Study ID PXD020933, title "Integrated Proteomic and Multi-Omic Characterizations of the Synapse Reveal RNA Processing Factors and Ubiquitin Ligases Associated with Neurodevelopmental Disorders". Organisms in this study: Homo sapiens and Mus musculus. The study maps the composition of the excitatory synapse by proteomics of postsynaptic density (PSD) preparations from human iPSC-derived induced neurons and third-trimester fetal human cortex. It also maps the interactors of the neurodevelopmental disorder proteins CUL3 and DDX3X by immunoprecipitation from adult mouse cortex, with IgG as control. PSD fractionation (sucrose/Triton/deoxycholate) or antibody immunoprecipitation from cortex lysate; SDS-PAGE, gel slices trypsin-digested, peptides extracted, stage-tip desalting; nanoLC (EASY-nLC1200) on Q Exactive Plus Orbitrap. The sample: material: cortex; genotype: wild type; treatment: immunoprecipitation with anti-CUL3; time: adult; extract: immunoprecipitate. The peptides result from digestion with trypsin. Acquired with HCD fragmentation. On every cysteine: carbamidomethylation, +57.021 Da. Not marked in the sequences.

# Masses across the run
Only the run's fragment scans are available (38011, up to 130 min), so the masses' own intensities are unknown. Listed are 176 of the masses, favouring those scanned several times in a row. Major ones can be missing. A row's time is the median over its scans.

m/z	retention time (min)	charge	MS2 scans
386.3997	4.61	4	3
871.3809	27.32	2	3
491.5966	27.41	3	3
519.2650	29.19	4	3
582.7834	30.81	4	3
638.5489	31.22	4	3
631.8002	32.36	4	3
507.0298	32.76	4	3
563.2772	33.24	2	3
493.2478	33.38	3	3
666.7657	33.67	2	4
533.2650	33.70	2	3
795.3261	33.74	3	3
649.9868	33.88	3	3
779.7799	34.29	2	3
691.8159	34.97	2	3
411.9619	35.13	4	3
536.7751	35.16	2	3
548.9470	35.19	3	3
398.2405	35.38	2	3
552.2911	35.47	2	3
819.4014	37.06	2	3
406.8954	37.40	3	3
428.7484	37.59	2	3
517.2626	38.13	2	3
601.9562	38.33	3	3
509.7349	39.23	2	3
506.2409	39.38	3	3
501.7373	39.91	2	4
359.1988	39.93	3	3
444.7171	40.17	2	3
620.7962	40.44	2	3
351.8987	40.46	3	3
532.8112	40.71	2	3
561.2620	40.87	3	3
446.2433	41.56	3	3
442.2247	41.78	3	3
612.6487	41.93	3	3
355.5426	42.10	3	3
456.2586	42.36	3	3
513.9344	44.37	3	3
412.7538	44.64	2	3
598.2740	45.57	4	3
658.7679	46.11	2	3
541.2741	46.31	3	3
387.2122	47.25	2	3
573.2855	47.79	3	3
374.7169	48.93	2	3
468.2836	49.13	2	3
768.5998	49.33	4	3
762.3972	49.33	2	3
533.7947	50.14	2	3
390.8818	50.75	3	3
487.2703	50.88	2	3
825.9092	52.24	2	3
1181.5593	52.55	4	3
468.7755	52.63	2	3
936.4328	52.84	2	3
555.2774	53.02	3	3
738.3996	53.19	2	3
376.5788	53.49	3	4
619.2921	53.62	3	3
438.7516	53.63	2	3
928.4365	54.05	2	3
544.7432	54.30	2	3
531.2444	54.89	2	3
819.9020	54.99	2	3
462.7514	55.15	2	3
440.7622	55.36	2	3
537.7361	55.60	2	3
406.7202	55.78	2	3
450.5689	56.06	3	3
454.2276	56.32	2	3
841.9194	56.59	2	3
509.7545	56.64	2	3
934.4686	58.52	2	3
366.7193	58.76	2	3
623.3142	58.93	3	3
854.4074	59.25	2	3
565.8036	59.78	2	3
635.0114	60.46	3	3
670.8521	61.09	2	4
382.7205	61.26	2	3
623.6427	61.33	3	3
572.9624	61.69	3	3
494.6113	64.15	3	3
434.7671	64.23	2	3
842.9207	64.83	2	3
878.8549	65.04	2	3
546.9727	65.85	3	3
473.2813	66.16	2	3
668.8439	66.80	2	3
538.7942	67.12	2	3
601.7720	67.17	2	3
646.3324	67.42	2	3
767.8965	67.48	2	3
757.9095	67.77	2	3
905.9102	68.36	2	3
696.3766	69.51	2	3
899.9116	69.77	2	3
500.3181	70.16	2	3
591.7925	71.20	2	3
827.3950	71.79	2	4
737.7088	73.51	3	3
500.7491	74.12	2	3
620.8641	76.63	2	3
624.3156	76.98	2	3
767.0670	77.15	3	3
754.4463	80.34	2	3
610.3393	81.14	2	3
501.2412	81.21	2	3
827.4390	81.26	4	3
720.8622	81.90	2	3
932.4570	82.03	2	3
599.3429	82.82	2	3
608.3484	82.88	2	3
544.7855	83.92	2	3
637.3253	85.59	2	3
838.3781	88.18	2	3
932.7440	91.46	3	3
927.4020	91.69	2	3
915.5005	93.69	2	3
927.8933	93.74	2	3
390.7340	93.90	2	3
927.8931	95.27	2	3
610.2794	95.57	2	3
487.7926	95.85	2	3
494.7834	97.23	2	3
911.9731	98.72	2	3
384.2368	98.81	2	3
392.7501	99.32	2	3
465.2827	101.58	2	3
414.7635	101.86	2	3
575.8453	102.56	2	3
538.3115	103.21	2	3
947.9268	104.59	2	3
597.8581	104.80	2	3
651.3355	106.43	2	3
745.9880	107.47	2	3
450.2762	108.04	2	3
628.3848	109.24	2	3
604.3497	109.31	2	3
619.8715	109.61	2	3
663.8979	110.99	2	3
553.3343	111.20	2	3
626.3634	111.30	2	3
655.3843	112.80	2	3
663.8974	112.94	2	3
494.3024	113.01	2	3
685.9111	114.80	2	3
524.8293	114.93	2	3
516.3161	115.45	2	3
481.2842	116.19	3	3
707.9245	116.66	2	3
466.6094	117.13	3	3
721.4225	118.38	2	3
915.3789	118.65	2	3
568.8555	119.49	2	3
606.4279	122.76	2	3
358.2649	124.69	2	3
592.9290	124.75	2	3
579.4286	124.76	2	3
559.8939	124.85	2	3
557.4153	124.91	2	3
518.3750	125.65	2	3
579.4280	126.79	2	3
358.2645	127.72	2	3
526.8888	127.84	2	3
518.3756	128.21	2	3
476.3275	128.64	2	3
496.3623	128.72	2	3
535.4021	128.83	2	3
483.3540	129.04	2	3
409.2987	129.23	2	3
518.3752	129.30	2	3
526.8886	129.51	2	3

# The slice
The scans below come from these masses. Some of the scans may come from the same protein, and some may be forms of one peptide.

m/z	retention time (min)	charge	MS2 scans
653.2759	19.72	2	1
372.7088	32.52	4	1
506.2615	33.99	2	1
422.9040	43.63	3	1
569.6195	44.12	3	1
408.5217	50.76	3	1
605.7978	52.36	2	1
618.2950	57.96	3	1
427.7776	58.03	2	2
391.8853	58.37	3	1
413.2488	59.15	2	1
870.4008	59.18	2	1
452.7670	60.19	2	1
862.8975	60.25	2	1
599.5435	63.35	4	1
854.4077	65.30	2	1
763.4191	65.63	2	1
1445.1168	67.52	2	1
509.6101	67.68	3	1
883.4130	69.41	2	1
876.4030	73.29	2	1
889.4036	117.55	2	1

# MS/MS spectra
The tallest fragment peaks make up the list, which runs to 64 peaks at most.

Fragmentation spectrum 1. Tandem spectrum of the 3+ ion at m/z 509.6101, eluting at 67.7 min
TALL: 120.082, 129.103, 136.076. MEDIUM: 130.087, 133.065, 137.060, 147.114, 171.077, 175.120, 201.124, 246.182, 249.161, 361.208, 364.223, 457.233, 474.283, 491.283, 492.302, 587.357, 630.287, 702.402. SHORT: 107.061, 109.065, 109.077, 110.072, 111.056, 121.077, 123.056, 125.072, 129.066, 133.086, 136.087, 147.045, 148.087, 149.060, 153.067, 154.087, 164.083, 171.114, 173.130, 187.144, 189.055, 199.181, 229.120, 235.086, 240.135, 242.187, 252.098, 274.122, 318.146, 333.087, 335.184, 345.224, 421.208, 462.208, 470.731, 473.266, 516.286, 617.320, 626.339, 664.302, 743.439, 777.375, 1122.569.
Putative peptide: YLKEYQDLLN(+0.98)VK
How sure: 99%
From: Neurofilament light polypeptide (Nefl, P08551)
Peak labels: 129.10: y_1-H2O, 130.09: y_1-NH3, 136.08: imm(Y), 147.11: y_1, 246.18: y_2, 249.16: a_2, 361.21: y_3, 421.21: int(KEY), 457.23: int(DLLN(+0.98)), 462.21: b_7-NH3²⁺, 470.73: b_7²⁺, 474.28: y_4, 516.29: b_4-H2O, 617.32: y_10-NH3²⁺, 702.40: y_6, 1122.57: y_9

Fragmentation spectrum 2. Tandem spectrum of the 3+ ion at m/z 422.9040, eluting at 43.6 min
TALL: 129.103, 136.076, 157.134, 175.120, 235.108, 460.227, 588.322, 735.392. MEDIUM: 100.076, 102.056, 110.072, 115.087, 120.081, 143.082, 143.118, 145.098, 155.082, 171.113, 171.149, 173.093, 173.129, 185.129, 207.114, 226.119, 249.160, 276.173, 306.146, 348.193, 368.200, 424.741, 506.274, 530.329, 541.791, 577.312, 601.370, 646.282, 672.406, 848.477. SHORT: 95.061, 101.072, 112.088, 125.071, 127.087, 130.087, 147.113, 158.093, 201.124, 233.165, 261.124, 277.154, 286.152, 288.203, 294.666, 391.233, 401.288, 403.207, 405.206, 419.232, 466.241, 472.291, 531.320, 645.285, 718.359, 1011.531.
Putative peptide: IAAYLFKGNNR
How sure: 99%
From: Clathrin heavy chain 1 (Cltc, Q68FD5)
Peak labels: 112.09: imm(R-NH3), 115.09: int(AA-CO), 120.08: imm(F), 136.08: imm(Y), 143.08: int(AA), 157.13: a_2, 158.09: y_1-NH3, 175.12: y_1, 185.13: b_2, 207.11: int(AY-CO), 235.11: int(AY), 249.16: int(YL-CO), 276.17: int(FK), 277.15: int(YL), 286.15: y_5-NH3²⁺, 294.67: y_5²⁺, 306.15: int(AAY), 348.19: int(AYL), 368.20: y_6²⁺, 391.23: a_4, 403.21: y_3, 419.23: b_4, 424.74: y_7²⁺, 460.23: y_4, 506.27: y_8²⁺, 541.79: y_9²⁺, 577.31: y_10²⁺, 588.32: y_5, 718.36: y_6-NH3, 735.39: y_6, 848.48: y_7, 1011.53: y_8

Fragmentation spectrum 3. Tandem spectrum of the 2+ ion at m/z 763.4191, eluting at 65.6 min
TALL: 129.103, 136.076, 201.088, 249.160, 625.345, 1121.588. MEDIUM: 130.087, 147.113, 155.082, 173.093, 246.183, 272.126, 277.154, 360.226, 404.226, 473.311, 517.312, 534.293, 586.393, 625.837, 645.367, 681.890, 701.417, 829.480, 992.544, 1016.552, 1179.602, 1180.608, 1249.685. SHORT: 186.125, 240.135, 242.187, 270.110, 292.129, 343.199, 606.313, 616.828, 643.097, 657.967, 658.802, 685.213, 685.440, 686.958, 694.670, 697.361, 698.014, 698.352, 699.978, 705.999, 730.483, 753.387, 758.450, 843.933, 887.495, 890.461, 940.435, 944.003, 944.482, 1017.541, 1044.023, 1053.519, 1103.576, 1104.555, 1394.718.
Compared with scan 1, this peptide measures about 0.98 Da lighter. The peaks in common include scan 1's y_1 and y_2. Moved by the same mass: scan 1's y_3 to 360.23, y_6 to 701.42, y_9 to 1121.59.
Putative peptide: YLKEYQDLLNVK
How sure: 99%
From: Neurofilament light polypeptide (Nefl, P08551)
Peak labels: 129.10: y_1-H2O, 130.09: y_1-NH3, 136.08: imm(Y), 147.11: y_1, 242.19: int(LK), 246.18: y_2, 249.16: a_2, 277.15: b_2, 292.13: int(YQ), 343.20: y_3-NH3, 360.23: y_3, 473.31: y_4, 534.29: b_4, 586.39: y_5, 616.83: y_10-NH3²⁺, 625.35: y_10²⁺, 681.89: y_11²⁺, 697.36: b_5, 701.42: y_6, 829.48: y_7, 940.44: b_7, 992.54: y_8, 1053.52: b_8, 1103.58: y_9-H2O, 1104.56: y_9-NH3, 1121.59: y_9, 1249.69: y_10

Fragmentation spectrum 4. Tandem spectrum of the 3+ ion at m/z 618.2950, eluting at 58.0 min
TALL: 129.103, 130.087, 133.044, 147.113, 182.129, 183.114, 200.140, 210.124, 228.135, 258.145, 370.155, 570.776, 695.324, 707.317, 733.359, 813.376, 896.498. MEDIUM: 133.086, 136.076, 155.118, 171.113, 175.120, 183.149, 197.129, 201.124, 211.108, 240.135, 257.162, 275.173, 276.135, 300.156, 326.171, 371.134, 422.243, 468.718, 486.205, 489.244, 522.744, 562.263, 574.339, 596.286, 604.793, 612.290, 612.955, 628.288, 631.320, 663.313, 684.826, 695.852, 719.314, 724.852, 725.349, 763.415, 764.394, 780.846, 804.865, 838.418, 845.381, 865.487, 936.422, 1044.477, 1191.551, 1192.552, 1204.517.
Putative peptide: QVCPLDNREW(+3.99)EFQK
How sure: 85%
From: E3 ubiquitin-protein ligase RBX1 (Rbx1, P62878)
Peak labels: 129.10: y_1-H2O, 130.09: y_1-NH3, 133.04: imm(C(cam)), 147.11: y_1, 200.14: a_2, 210.12: b_2-H2O, 211.11: b_2-NH3, 228.14: b_2, 257.16: y_2-H2O, 258.15: y_2-NH3, 275.17: y_2, 276.14: int(FQ), 326.17: int(PLD), 370.16: b_3-H2O, 422.24: y_3, 486.21: int(CPLD), 489.24: y_11³⁺, 562.26: y_8-NH3²⁺, 570.78: y_8²⁺, 612.29: parent-H2O³⁺, 628.29: y_9²⁺, 695.32: b_6-H2O, 707.32: b_11-H2O²⁺, 724.85: y_11-NH3²⁺, 725.35: y_11-NH3²⁺ 13C, 733.36: y_11²⁺, 780.85: b_12-H2O²⁺, 804.87: y_12-NH3²⁺, 813.38: y_12²⁺, 845.38: b_13-NH3²⁺

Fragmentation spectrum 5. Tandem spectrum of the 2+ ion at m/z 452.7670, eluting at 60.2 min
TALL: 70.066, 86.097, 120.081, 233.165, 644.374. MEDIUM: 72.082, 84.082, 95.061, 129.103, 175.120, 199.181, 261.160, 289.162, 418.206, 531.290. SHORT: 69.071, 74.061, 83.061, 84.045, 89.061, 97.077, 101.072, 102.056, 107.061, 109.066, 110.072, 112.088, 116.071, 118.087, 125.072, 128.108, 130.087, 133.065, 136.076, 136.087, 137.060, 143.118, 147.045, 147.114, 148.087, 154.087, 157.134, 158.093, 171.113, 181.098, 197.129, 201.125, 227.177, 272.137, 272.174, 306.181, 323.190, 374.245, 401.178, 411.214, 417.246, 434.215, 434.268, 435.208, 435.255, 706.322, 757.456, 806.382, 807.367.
Putative peptide: FILIQ(+0.98)NR
How sure: 99%
From: AP-2 complex subunit sigma (Ap2s1, P62743)
Peak labels: 86.10: imm(L/I), 112.09: imm(R-NH3), 120.08: imm(F), 158.09: y_1-NH3, 175.12: y_1, 199.18: int(IL-CO), 227.18: int(IL), 233.17: a_2, 261.16: b_2, 272.14: y_2-NH3, 289.16: y_2, 374.25: b_3, 401.18: y_3-NH3, 418.21: y_3, 531.29: y_4, 644.37: y_5, 757.46: y_6

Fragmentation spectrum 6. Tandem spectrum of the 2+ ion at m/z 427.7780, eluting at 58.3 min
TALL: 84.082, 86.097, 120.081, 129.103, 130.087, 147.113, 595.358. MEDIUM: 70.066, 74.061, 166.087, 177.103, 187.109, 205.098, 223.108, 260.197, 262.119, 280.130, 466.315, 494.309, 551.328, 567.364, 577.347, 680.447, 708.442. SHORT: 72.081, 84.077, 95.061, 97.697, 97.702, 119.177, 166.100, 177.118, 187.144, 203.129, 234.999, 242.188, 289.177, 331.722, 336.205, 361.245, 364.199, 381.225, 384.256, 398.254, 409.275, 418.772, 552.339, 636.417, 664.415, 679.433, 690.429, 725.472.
Putative peptide: (+27.99)-VRLPTLK
How sure: 75%
From: Signal peptide peptidase-like 2C (SPPL2C, Q8IUH8, Homo sapiens), if the peptide is right
Peak labels: 70.07: imm(P), 72.08: imm(V), 74.06: imm(T), 84.08: imm(K-NH3), 86.10: imm(L/I), 129.10: y_1-H2O, 130.09: y_1-NH3, 147.11: y_1, 242.19: y_2-H2O, 260.20: y_2, 289.18: b_5-H2O²⁺, 361.25: y_3, 418.77: parent-H2O²⁺, 466.32: a_4, 494.31: b_4, 567.36: a_5, 577.35: b_5-H2O, 595.36: b_5, 680.45: a_6, 690.43: b_6-H2O, 708.44: b_6

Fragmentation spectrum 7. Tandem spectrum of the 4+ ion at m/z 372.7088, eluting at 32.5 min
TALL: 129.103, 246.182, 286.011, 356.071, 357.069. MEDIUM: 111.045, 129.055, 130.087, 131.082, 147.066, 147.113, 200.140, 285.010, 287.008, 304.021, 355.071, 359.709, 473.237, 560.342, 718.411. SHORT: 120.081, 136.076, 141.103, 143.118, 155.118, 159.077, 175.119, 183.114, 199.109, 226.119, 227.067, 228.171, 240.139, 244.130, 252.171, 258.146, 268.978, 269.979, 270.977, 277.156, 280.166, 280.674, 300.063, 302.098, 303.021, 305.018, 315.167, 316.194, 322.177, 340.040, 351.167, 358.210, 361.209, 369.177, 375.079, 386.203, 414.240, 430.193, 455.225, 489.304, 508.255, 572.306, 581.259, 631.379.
Putative peptide: NLKEDGISAAKDVK
How sure: 99%
From: Guanine nucleotide-binding protein G(o) subunit alpha (Gnao1, P18872)
Peak labels: 129.10: y_1-H2O, 130.09: y_1-NH3, 147.11: y_1, 200.14: a_2, 228.17: y_2-H2O, 240.14: y_7³⁺, 246.18: y_2, 280.67: y_5²⁺, 316.19: y_6²⁺, 359.71: y_7²⁺, 361.21: y_3, 489.30: y_4, 560.34: y_5, 631.38: y_6, 718.41: y_7

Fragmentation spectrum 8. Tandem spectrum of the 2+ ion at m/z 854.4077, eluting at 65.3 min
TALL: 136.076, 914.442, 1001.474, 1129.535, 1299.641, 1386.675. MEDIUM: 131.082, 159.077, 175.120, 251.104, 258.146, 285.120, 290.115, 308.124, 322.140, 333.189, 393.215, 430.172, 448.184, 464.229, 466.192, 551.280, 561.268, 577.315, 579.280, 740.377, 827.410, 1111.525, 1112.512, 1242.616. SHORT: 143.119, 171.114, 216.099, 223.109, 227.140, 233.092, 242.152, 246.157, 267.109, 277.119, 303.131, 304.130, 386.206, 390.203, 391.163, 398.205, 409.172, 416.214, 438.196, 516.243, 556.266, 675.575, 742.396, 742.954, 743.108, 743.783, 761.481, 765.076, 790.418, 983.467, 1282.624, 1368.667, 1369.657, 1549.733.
Putative peptide: SAYSGLQSSSYLMSAR
How sure: 99%
From: Neurofilament light polypeptide (Nefl, P08551)
Peak labels: 131.08: a_2, 136.08: imm(Y), 143.12: int(GL-CO), 159.08: b_2, 171.11: int(GL), 175.12: y_1, 216.10: int(QS), 223.11: int(YS-CO), 233.09: int(YS-H2O), 242.15: int(LQ), 246.16: y_2, 251.10: int(YS), 258.15: int(SGL), 285.12: int(QSS-H2O), 290.12: int(YSG-H2O), 303.13: int(QSS), 304.13: b_3-H2O, 308.12: int(YSG), 322.14: b_3, 333.19: y_3, 386.21: int(SGLQ), 391.16: b_4-H2O, 409.17: b_4, 416.21: int(LQSS), 448.18: b_5-H2O, 464.23: y_4, 466.19: b_5, 551.28: a_6, 556.27: y_10-H2O²⁺, 561.27: b_6-H2O, 577.32: y_5, 579.28: b_6, 740.38: y_6, 827.41: y_7, 914.44: y_8, 983.47: y_9-H2O, 1001.47: y_9, 1111.53: y_10-H2O, 1112.51: y_10-NH3, 1129.54: y_10, 1242.62: y_11, 1282.62: y_12-NH3, 1299.64: y_12, 1368.67: y_13-H2O, 1369.66: y_13-NH3, 1386.68: y_13, 1549.73: y_14

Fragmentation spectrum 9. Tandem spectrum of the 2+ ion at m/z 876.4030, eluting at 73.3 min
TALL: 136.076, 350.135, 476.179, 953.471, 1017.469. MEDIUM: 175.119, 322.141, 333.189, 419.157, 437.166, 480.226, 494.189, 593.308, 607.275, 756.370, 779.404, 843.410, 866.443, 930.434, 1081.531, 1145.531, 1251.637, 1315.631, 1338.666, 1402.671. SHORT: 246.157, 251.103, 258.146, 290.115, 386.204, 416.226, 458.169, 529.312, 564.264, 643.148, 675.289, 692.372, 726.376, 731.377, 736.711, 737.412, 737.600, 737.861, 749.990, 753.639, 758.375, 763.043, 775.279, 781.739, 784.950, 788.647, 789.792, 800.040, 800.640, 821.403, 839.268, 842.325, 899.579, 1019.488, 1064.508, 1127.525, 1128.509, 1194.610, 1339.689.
Compared with scan 8, the neutral mass is about 43.99 Da heavier. The peaks in common include scan 8's y_1, y_2 and y_3.
Putative peptide: (+27.99)-SAYSGLQSSSYLM(+15.99)SAR
How sure: 85%
From: Neurofilament light polypeptide (Nefl, P08551)
Peak labels: 136.08: imm(Y), 175.12: y_1, 246.16: y_2, 251.10: int(YS), 258.15: int(SGL), 322.14: a_3, 333.19: y_3, 350.14: b_3, 386.20: int(SGLQ), 416.23: y_4-CH4SO, 419.16: b_4-H2O, 437.17: b_4, 476.18: b_5-H2O, 480.23: y_4, 494.19: b_5, 529.31: y_5-CH4SO, 564.26: y_10-H2O²⁺, 593.31: y_5, 607.28: b_6, 692.37: y_6-CH4SO, 756.37: y_6, 779.40: y_7-CH4SO, 843.41: y_7, 866.44: y_8-CH4SO, 930.43: y_8, 953.47: y_9-CH4SO, 1017.47: y_9, 1081.53: y_10-CH4SO, 1127.53: y_10-H2O, 1128.51: y_10-NH3, 1145.53: y_10, 1194.61: y_11-CH4SO, 1251.64: y_12-CH4SO, 1315.63: y_12, 1338.67: y_13-CH4SO, 1402.67: y_13

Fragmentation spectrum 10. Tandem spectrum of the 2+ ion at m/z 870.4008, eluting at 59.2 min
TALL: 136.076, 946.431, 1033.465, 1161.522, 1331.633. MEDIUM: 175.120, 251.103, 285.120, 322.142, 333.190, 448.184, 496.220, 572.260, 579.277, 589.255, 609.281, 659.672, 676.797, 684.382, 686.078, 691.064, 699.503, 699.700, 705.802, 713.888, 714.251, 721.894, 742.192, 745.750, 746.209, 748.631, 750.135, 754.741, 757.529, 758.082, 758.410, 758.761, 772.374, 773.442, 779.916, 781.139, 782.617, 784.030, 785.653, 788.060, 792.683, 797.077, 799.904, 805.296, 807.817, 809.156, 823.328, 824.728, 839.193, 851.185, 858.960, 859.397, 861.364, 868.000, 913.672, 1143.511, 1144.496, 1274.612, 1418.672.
Compared with scan 8, this peptide measures about 31.99 Da heavier. Recurring here: scan 8's b_3, b_6, y_1 and y_3. Moved by the same mass: that scan's y_4 to 496.22, y_6 to 772.37, y_7 to 859.40, y_8 to 946.43, y_9 to 1033.47.
Putative peptide: SAYSGLQSSSYLM(+31.99)SAR
How sure: 90%
From: Neurofilament light polypeptide (Nefl, P08551)
Peak labels: 136.08: imm(Y), 175.12: y_1, 251.10: int(YS), 322.14: b_3, 333.19: y_3, 448.18: b_5-H2O, 496.22: y_4, 572.26: y_10-H2O²⁺, 579.28: b_6, 772.37: y_6, 859.40: y_7, 946.43: y_8, 1033.47: y_9, 1143.51: y_10-H2O, 1144.50: y_10-NH3, 1161.52: y_10, 1274.61: y_11, 1331.63: y_12, 1418.67: y_13

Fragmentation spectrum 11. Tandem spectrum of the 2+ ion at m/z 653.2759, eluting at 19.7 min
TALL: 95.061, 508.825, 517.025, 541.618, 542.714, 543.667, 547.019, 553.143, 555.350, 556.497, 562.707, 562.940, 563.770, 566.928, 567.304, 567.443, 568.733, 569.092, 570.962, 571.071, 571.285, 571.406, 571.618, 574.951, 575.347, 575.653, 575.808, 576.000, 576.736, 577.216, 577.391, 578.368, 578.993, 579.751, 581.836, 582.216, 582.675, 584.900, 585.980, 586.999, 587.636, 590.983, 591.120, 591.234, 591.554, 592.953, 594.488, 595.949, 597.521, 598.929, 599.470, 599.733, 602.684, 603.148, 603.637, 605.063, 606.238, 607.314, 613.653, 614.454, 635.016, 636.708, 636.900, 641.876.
Putative peptide: unidentified

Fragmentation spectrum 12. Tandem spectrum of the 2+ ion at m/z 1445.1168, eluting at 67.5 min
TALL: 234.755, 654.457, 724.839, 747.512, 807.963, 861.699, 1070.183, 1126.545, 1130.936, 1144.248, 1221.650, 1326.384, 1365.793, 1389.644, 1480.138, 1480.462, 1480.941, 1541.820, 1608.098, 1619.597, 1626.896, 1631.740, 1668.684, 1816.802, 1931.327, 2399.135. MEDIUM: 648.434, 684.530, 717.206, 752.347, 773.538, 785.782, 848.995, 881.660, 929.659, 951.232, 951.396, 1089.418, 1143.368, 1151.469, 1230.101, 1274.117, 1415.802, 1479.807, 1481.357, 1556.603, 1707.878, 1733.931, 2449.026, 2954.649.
Putative peptide: unidentified

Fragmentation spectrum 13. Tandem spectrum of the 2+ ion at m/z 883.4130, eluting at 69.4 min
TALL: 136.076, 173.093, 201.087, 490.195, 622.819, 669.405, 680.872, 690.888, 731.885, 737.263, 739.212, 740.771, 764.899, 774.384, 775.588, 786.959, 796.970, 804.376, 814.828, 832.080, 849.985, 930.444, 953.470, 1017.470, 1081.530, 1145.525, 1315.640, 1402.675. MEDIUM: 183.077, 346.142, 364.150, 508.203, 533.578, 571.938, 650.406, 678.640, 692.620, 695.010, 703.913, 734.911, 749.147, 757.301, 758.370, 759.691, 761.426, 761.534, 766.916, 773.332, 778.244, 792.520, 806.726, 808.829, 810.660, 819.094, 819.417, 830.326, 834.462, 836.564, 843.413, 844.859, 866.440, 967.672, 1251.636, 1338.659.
Compared with scan 9, this peptide measures about 14.02 Da heavier. Shared peaks include that scan's y_7, y_8, y_9, y_10, y_12 and y_13. Moved by the same mass: that scan's b_3 to 364.15, b_5 to 508.20.
Putative peptide: (+42.01)-SAYSGLQSSSYLM(+15.99)SAR
How sure: 80%
From: Neurofilament light polypeptide (Nefl, P08551), if the peptide is right
Peak labels: 136.08: imm(Y), 173.09: a_2, 183.08: b_2-H2O, 201.09: b_2, 346.14: b_3-H2O, 364.15: b_3, 490.20: b_5-H2O, 508.20: b_5, 843.41: y_7, 866.44: y_8-CH4SO, 930.44: y_8, 953.47: y_9-CH4SO, 1017.47: y_9, 1081.53: y_10-CH4SO, 1145.53: y_10, 1251.64: y_12-CH4SO, 1315.64: y_12, 1402.68: y_13

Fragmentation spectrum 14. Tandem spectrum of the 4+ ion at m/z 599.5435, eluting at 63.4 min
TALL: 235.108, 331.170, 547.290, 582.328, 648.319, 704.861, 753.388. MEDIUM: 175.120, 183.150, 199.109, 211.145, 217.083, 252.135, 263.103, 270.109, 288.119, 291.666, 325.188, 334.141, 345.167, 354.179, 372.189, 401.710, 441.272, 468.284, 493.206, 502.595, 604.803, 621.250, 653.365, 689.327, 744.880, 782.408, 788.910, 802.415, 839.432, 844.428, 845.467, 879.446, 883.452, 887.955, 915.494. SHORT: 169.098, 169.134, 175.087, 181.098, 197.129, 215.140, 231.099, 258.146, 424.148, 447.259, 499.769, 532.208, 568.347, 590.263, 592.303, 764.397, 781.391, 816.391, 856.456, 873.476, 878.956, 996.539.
Putative peptide: DFASEAPTAPLSDACPLSPHRR
How sure: 99%
From: Myosin phosphatase Rho-interacting protein (Mprip, P97434)
Peak labels: 169.10: int(AP), 175.12: y_1, 181.10: int(PT-H2O), 183.15: int(PL-CO), 199.11: int(PT), 211.15: int(PL), 217.08: int(SE), 235.11: a_2, 263.10: b_2, 270.11: int(ASE-H2O), 288.12: int(ASE), 334.14: b_3, 468.28: y_3, 502.60: y_13³⁺, 532.21: b_5-H2O, 547.29: y_9²⁺, 592.30: y_16³⁺, 604.80: y_10²⁺, 621.25: b_6, 648.32: y_11²⁺, 704.86: y_12²⁺, 744.88: y_13-NH3²⁺, 753.39: y_13²⁺, 788.91: y_14²⁺, 839.43: y_15²⁺, 878.96: y_16-H2O²⁺, 879.45: y_16-NH3²⁺, 887.96: y_16²⁺

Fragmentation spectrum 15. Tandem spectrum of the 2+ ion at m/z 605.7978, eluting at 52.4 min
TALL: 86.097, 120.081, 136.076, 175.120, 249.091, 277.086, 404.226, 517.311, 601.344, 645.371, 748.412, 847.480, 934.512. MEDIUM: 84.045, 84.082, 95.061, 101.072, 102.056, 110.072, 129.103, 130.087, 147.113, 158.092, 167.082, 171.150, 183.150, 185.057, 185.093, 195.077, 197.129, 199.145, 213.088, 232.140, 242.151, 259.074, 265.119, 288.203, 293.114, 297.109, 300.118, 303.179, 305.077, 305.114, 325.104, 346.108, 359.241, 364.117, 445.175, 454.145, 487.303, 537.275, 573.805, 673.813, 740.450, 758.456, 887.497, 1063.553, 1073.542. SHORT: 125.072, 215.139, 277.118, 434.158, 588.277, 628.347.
Putative peptide: M(+15.99)ESVFNQAIR
How sure: 99%
From: Cytoplasmic FMR1-interacting protein 2 (Cyfip2, Q5SQX6)
Peak labels: 84.05: imm(E-H2O), 86.10: imm(L/I), 101.07: imm(Q), 102.06: imm(E), 120.08: imm(F), 158.09: y_1-NH3, 175.12: y_1, 213.09: b_2-CH4SO, 249.09: a_2, 259.07: b_2-H2O, 277.09: b_2, 288.20: y_2, 300.12: b_3-CH4SO, 346.11: b_3-H2O, 359.24: y_3, 364.12: b_3, 445.18: b_4-H2O, 487.30: y_4, 601.34: y_5, 748.41: y_6, 847.48: y_7, 934.51: y_8, 1063.55: y_9

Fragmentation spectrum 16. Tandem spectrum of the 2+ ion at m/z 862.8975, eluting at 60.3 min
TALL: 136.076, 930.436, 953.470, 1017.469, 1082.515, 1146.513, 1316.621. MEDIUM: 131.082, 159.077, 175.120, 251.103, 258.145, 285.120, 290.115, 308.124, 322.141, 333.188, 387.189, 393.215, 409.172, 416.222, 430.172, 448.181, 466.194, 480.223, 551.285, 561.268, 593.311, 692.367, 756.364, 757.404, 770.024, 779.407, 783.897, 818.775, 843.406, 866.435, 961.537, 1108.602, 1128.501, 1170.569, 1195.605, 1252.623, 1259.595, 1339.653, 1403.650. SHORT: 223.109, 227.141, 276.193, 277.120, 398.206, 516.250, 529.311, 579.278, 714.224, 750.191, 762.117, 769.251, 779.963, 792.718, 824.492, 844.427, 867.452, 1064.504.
Against scan 8, the neutral mass is about 16.98 Da heavier. The peaks in common include that scan's b_2, b_3, b_4, b_5, b_6, y_1 and y_3. Shifted by that mass: scan 8's y_10 to 1146.51, y_11 to 1259.60, y_12 to 1316.62, y_13 to 1403.65.
Putative peptide: SAYSGLQ(+0.98)SSSYLM(+15.99)SAR
How sure: 99%
From: Neurofilament light polypeptide (Nefl, P08551)
Peak labels: 131.08: a_2, 136.08: imm(Y), 159.08: b_2, 175.12: y_1, 223.11: int(YS-CO), 251.10: int(YS), 258.15: int(SGL), 290.12: int(YSG-H2O), 308.12: int(YSG), 322.14: b_3, 333.19: y_3, 387.19: int(SGLQ(+0.98)), 409.17: b_4, 448.18: b_5-H2O, 466.19: b_5, 480.22: y_4, 529.31: y_5-CH4SO, 551.29: a_6, 561.27: b_6-H2O, 579.28: b_6, 593.31: y_5, 779.41: y_7-CH4SO, 843.41: y_7, 866.44: y_8-CH4SO, 930.44: y_8, 953.47: y_9-CH4SO, 1017.47: y_9, 1082.52: y_10-CH4SO, 1128.50: y_10-H2O, 1146.51: y_10, 1195.61: y_11-CH4SO, 1252.62: y_12-CH4SO, 1259.60: y_11, 1316.62: y_12, 1339.65: y_13-CH4SO, 1403.65: y_13

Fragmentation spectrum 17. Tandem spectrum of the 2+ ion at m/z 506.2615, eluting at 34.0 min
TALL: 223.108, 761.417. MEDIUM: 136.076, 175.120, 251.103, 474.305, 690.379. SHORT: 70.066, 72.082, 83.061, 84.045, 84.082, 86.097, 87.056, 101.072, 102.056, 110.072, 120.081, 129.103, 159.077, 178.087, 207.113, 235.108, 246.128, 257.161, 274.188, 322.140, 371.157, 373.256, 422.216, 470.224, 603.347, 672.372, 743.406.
Putative peptide: SYASETVVR
How sure: 99%
From: Glial fibrillary acidic protein (Gfap, P03995)
Peak labels: 72.08: imm(V), 84.05: imm(E-H2O), 102.06: imm(E), 136.08: imm(Y), 159.08: int(AS), 175.12: y_1, 207.11: int(YA-CO), 223.11: a_2, 235.11: int(YA), 251.10: b_2, 257.16: y_2-NH3, 274.19: y_2, 322.14: b_3, 373.26: y_3, 474.31: y_4, 603.35: y_5, 672.37: y_6-H2O, 690.38: y_6, 743.41: y_7-H2O, 761.42: y_7

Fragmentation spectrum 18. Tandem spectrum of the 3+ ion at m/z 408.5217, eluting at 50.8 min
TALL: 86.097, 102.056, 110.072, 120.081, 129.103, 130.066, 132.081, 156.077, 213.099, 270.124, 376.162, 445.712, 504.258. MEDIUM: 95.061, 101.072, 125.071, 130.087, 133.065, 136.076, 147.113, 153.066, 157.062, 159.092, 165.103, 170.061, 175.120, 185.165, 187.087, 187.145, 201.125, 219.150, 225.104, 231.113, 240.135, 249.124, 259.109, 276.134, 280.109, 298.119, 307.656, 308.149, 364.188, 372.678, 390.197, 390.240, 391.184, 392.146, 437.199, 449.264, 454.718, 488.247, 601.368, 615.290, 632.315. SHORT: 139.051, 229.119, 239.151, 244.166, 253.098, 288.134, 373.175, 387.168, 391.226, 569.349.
Putative peptide: EWEFQKYGH
How sure: 99%
From: E3 ubiquitin-protein ligase RBX1 (Rbx1, P62878)
Peak labels: 101.07: imm(Q), 102.06: a_1, 110.07: imm(H), 120.08: imm(F), 136.08: imm(Y), 156.08: y_1, 159.09: imm(W), 213.10: y_2, 288.13: a_2, 298.12: b_2-H2O, 308.15: y_5-NH3²⁺, 376.16: y_3, 390.20: y_6²⁺, 445.71: y_7-H2O²⁺, 454.72: y_7²⁺, 504.26: y_4, 615.29: y_5-NH3, 632.32: y_5

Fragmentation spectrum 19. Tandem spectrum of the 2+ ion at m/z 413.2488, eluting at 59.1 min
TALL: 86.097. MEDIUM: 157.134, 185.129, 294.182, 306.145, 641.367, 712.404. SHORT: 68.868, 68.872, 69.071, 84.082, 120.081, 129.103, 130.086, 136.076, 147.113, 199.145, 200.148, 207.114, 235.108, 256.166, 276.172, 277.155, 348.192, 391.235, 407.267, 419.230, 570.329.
Against scan 2, this peptide measures about 441.21 Da lighter. Recurring here: scan 2's b_2 and b_4. Moved by the same mass: that scan's y_5 to 147.11 (y_1 here), y_6 to 294.18 (y_2 here), y_7 to 407.27 (y_3 here), y_8 to 570.33 (y_4 here).
Putative peptide: IAAYLFK
How sure: 99%
From: Clathrin heavy chain 1 (Cltc, Q68FD5)
Peak labels: 84.08: imm(K-NH3), 86.10: imm(L/I), 120.08: imm(F), 129.10: y_1-H2O, 130.09: y_1-NH3, 136.08: imm(Y), 147.11: y_1, 157.13: a_2, 185.13: b_2, 207.11: int(AY-CO), 235.11: int(AY), 256.17: b_3, 276.17: y_2-H2O, 277.16: y_2-NH3, 294.18: y_2, 306.15: int(AAY), 348.19: y_6-NH3²⁺, 391.24: a_4, 407.27: y_3, 419.23: b_4, 570.33: y_4, 641.37: y_5, 712.40: y_6

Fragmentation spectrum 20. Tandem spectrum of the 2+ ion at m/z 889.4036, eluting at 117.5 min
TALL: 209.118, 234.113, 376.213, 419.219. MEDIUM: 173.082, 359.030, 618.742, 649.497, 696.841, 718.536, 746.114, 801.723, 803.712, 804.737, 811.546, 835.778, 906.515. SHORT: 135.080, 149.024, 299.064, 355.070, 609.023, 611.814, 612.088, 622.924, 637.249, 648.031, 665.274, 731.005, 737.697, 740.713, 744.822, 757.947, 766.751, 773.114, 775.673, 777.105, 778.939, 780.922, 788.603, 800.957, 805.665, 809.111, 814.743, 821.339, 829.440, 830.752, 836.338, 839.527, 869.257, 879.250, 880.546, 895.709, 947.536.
Putative peptide: unidentified

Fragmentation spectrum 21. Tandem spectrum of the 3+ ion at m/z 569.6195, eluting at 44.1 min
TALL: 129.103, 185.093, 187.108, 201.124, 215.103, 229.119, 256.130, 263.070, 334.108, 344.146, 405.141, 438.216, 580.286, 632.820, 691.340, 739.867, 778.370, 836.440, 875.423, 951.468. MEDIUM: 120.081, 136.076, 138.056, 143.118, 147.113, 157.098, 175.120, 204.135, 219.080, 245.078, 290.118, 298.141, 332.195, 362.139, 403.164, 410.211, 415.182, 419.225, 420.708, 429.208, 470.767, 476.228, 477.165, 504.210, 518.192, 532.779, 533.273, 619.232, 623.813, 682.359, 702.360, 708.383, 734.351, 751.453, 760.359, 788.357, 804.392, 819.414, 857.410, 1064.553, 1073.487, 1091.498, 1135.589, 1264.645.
Putative peptide: VEDVEALDQKGYNAR
How sure: 99%
From: Glycogen phosphorylase, brain form (Pygb, Q8CI94)
Peak labels: 136.08: imm(Y), 175.12: y_1, 201.12: a_2, 229.12: b_2, 344.15: b_3, 410.21: y_7-NH3²⁺, 415.18: int(DVEA), 429.21: int(DQKG), 532.78: y_9²⁺, 580.29: y_5, 623.81: y_11-H2O²⁺, 632.82: y_11²⁺, 682.36: y_12²⁺, 708.38: y_6, 739.87: y_13²⁺, 804.39: y_14²⁺, 819.41: y_7-NH3, 836.44: y_7, 951.47: y_8, 1064.55: y_9, 1135.59: y_10

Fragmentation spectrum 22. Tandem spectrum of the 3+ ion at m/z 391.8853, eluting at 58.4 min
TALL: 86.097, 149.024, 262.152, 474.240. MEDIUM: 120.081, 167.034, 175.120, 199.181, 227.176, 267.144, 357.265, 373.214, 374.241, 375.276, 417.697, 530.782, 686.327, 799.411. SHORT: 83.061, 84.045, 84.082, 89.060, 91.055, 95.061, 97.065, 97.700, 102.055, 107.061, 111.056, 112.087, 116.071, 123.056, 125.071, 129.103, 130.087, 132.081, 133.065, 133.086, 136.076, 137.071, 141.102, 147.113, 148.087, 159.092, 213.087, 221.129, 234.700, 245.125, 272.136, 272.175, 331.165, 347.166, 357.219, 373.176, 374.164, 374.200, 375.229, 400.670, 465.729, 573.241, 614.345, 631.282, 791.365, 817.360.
Putative peptide: ILLWDRDSR
How sure: 50%
Competing matches: LLLWDRDSR (prob. 50%)
From: BTB/POZ domain-containing protein 9 (Btbd9, Q8C726)
Peak labels for the first candidate: 86.10: imm(L/I), 112.09: imm(R-NH3), 159.09: imm(W), 175.12: y_1, 199.18: a_2, 227.18: b_2, 245.13: y_2-NH3, 262.15: y_2, 267.14: y_4²⁺, 272.14: int(DR), 417.70: y_6²⁺, 465.73: y_7-NH3²⁺, 474.24: y_7²⁺, 530.78: y_8²⁺, 573.24: int(WDRD), 631.28: y_5-NH3, 817.36: y_6-NH3

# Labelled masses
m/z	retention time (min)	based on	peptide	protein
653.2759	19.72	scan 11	unknown	-
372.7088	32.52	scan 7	NLKEDGISAAKDVK	Gnao1
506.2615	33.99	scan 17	SYASETVVR	Gfap
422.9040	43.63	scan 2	IAAYLFKGNNR	Cltc
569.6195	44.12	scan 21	VEDVEALDQKGYNAR	Pygb
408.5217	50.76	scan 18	EWEFQKYGH	Rbx1
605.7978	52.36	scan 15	M(+15.99)ESVFNQAIR	Cyfip2
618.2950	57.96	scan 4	QVCPLDNREW(+3.99)EFQK	Rbx1
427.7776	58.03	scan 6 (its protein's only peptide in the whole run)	(+27.99)-VRLPTLK (uncertain)	SPPL2C, if the peptide is right (rests on one peptide)
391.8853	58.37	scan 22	ILLWDRDSR (I or L uncertain)	Btbd9
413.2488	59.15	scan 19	IAAYLFK	Cltc
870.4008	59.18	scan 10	SAYSGLQSSSYLM(+31.99)SAR	Nefl
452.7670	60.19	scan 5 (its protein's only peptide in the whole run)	FILIQ(+0.98)NR	Ap2s1 (rests on one peptide)
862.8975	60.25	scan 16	SAYSGLQ(+0.98)SSSYLM(+15.99)SAR	Nefl
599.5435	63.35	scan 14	DFASEAPTAPLSDACPLSPHRR	Mprip
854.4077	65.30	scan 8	SAYSGLQSSSYLMSAR	Nefl
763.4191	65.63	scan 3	YLKEYQDLLNVK	Nefl
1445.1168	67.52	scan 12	unknown	-
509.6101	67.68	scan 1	YLKEYQDLLN(+0.98)VK	Nefl
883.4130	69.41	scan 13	(+42.01)-SAYSGLQSSSYLM(+15.99)SAR (uncertain)	Nefl, if the peptide is right
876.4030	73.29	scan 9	(+27.99)-SAYSGLQSSSYLM(+15.99)SAR	Nefl
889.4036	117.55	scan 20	unknown	-

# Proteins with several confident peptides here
- Scans 1, 3, 8, 9, 10 and 16: 2 peptides of Neurofilament light polypeptide (Nefl, P08551). These scans cover residues 369-380 and 423-438 of its 543 residues. Scan 13 may belong here too.
- Scans 2 and 19: 2 peptides of Clathrin heavy chain 1 (Cltc, Q68FD5). These scans cover residues 1510-1520 of its 1675 residues.
- Scans 4 and 18: 2 peptides of E3 ubiquitin-protein ligase RBX1 (Rbx1, P62878). These scans cover residues 92-108 of its 108 residues.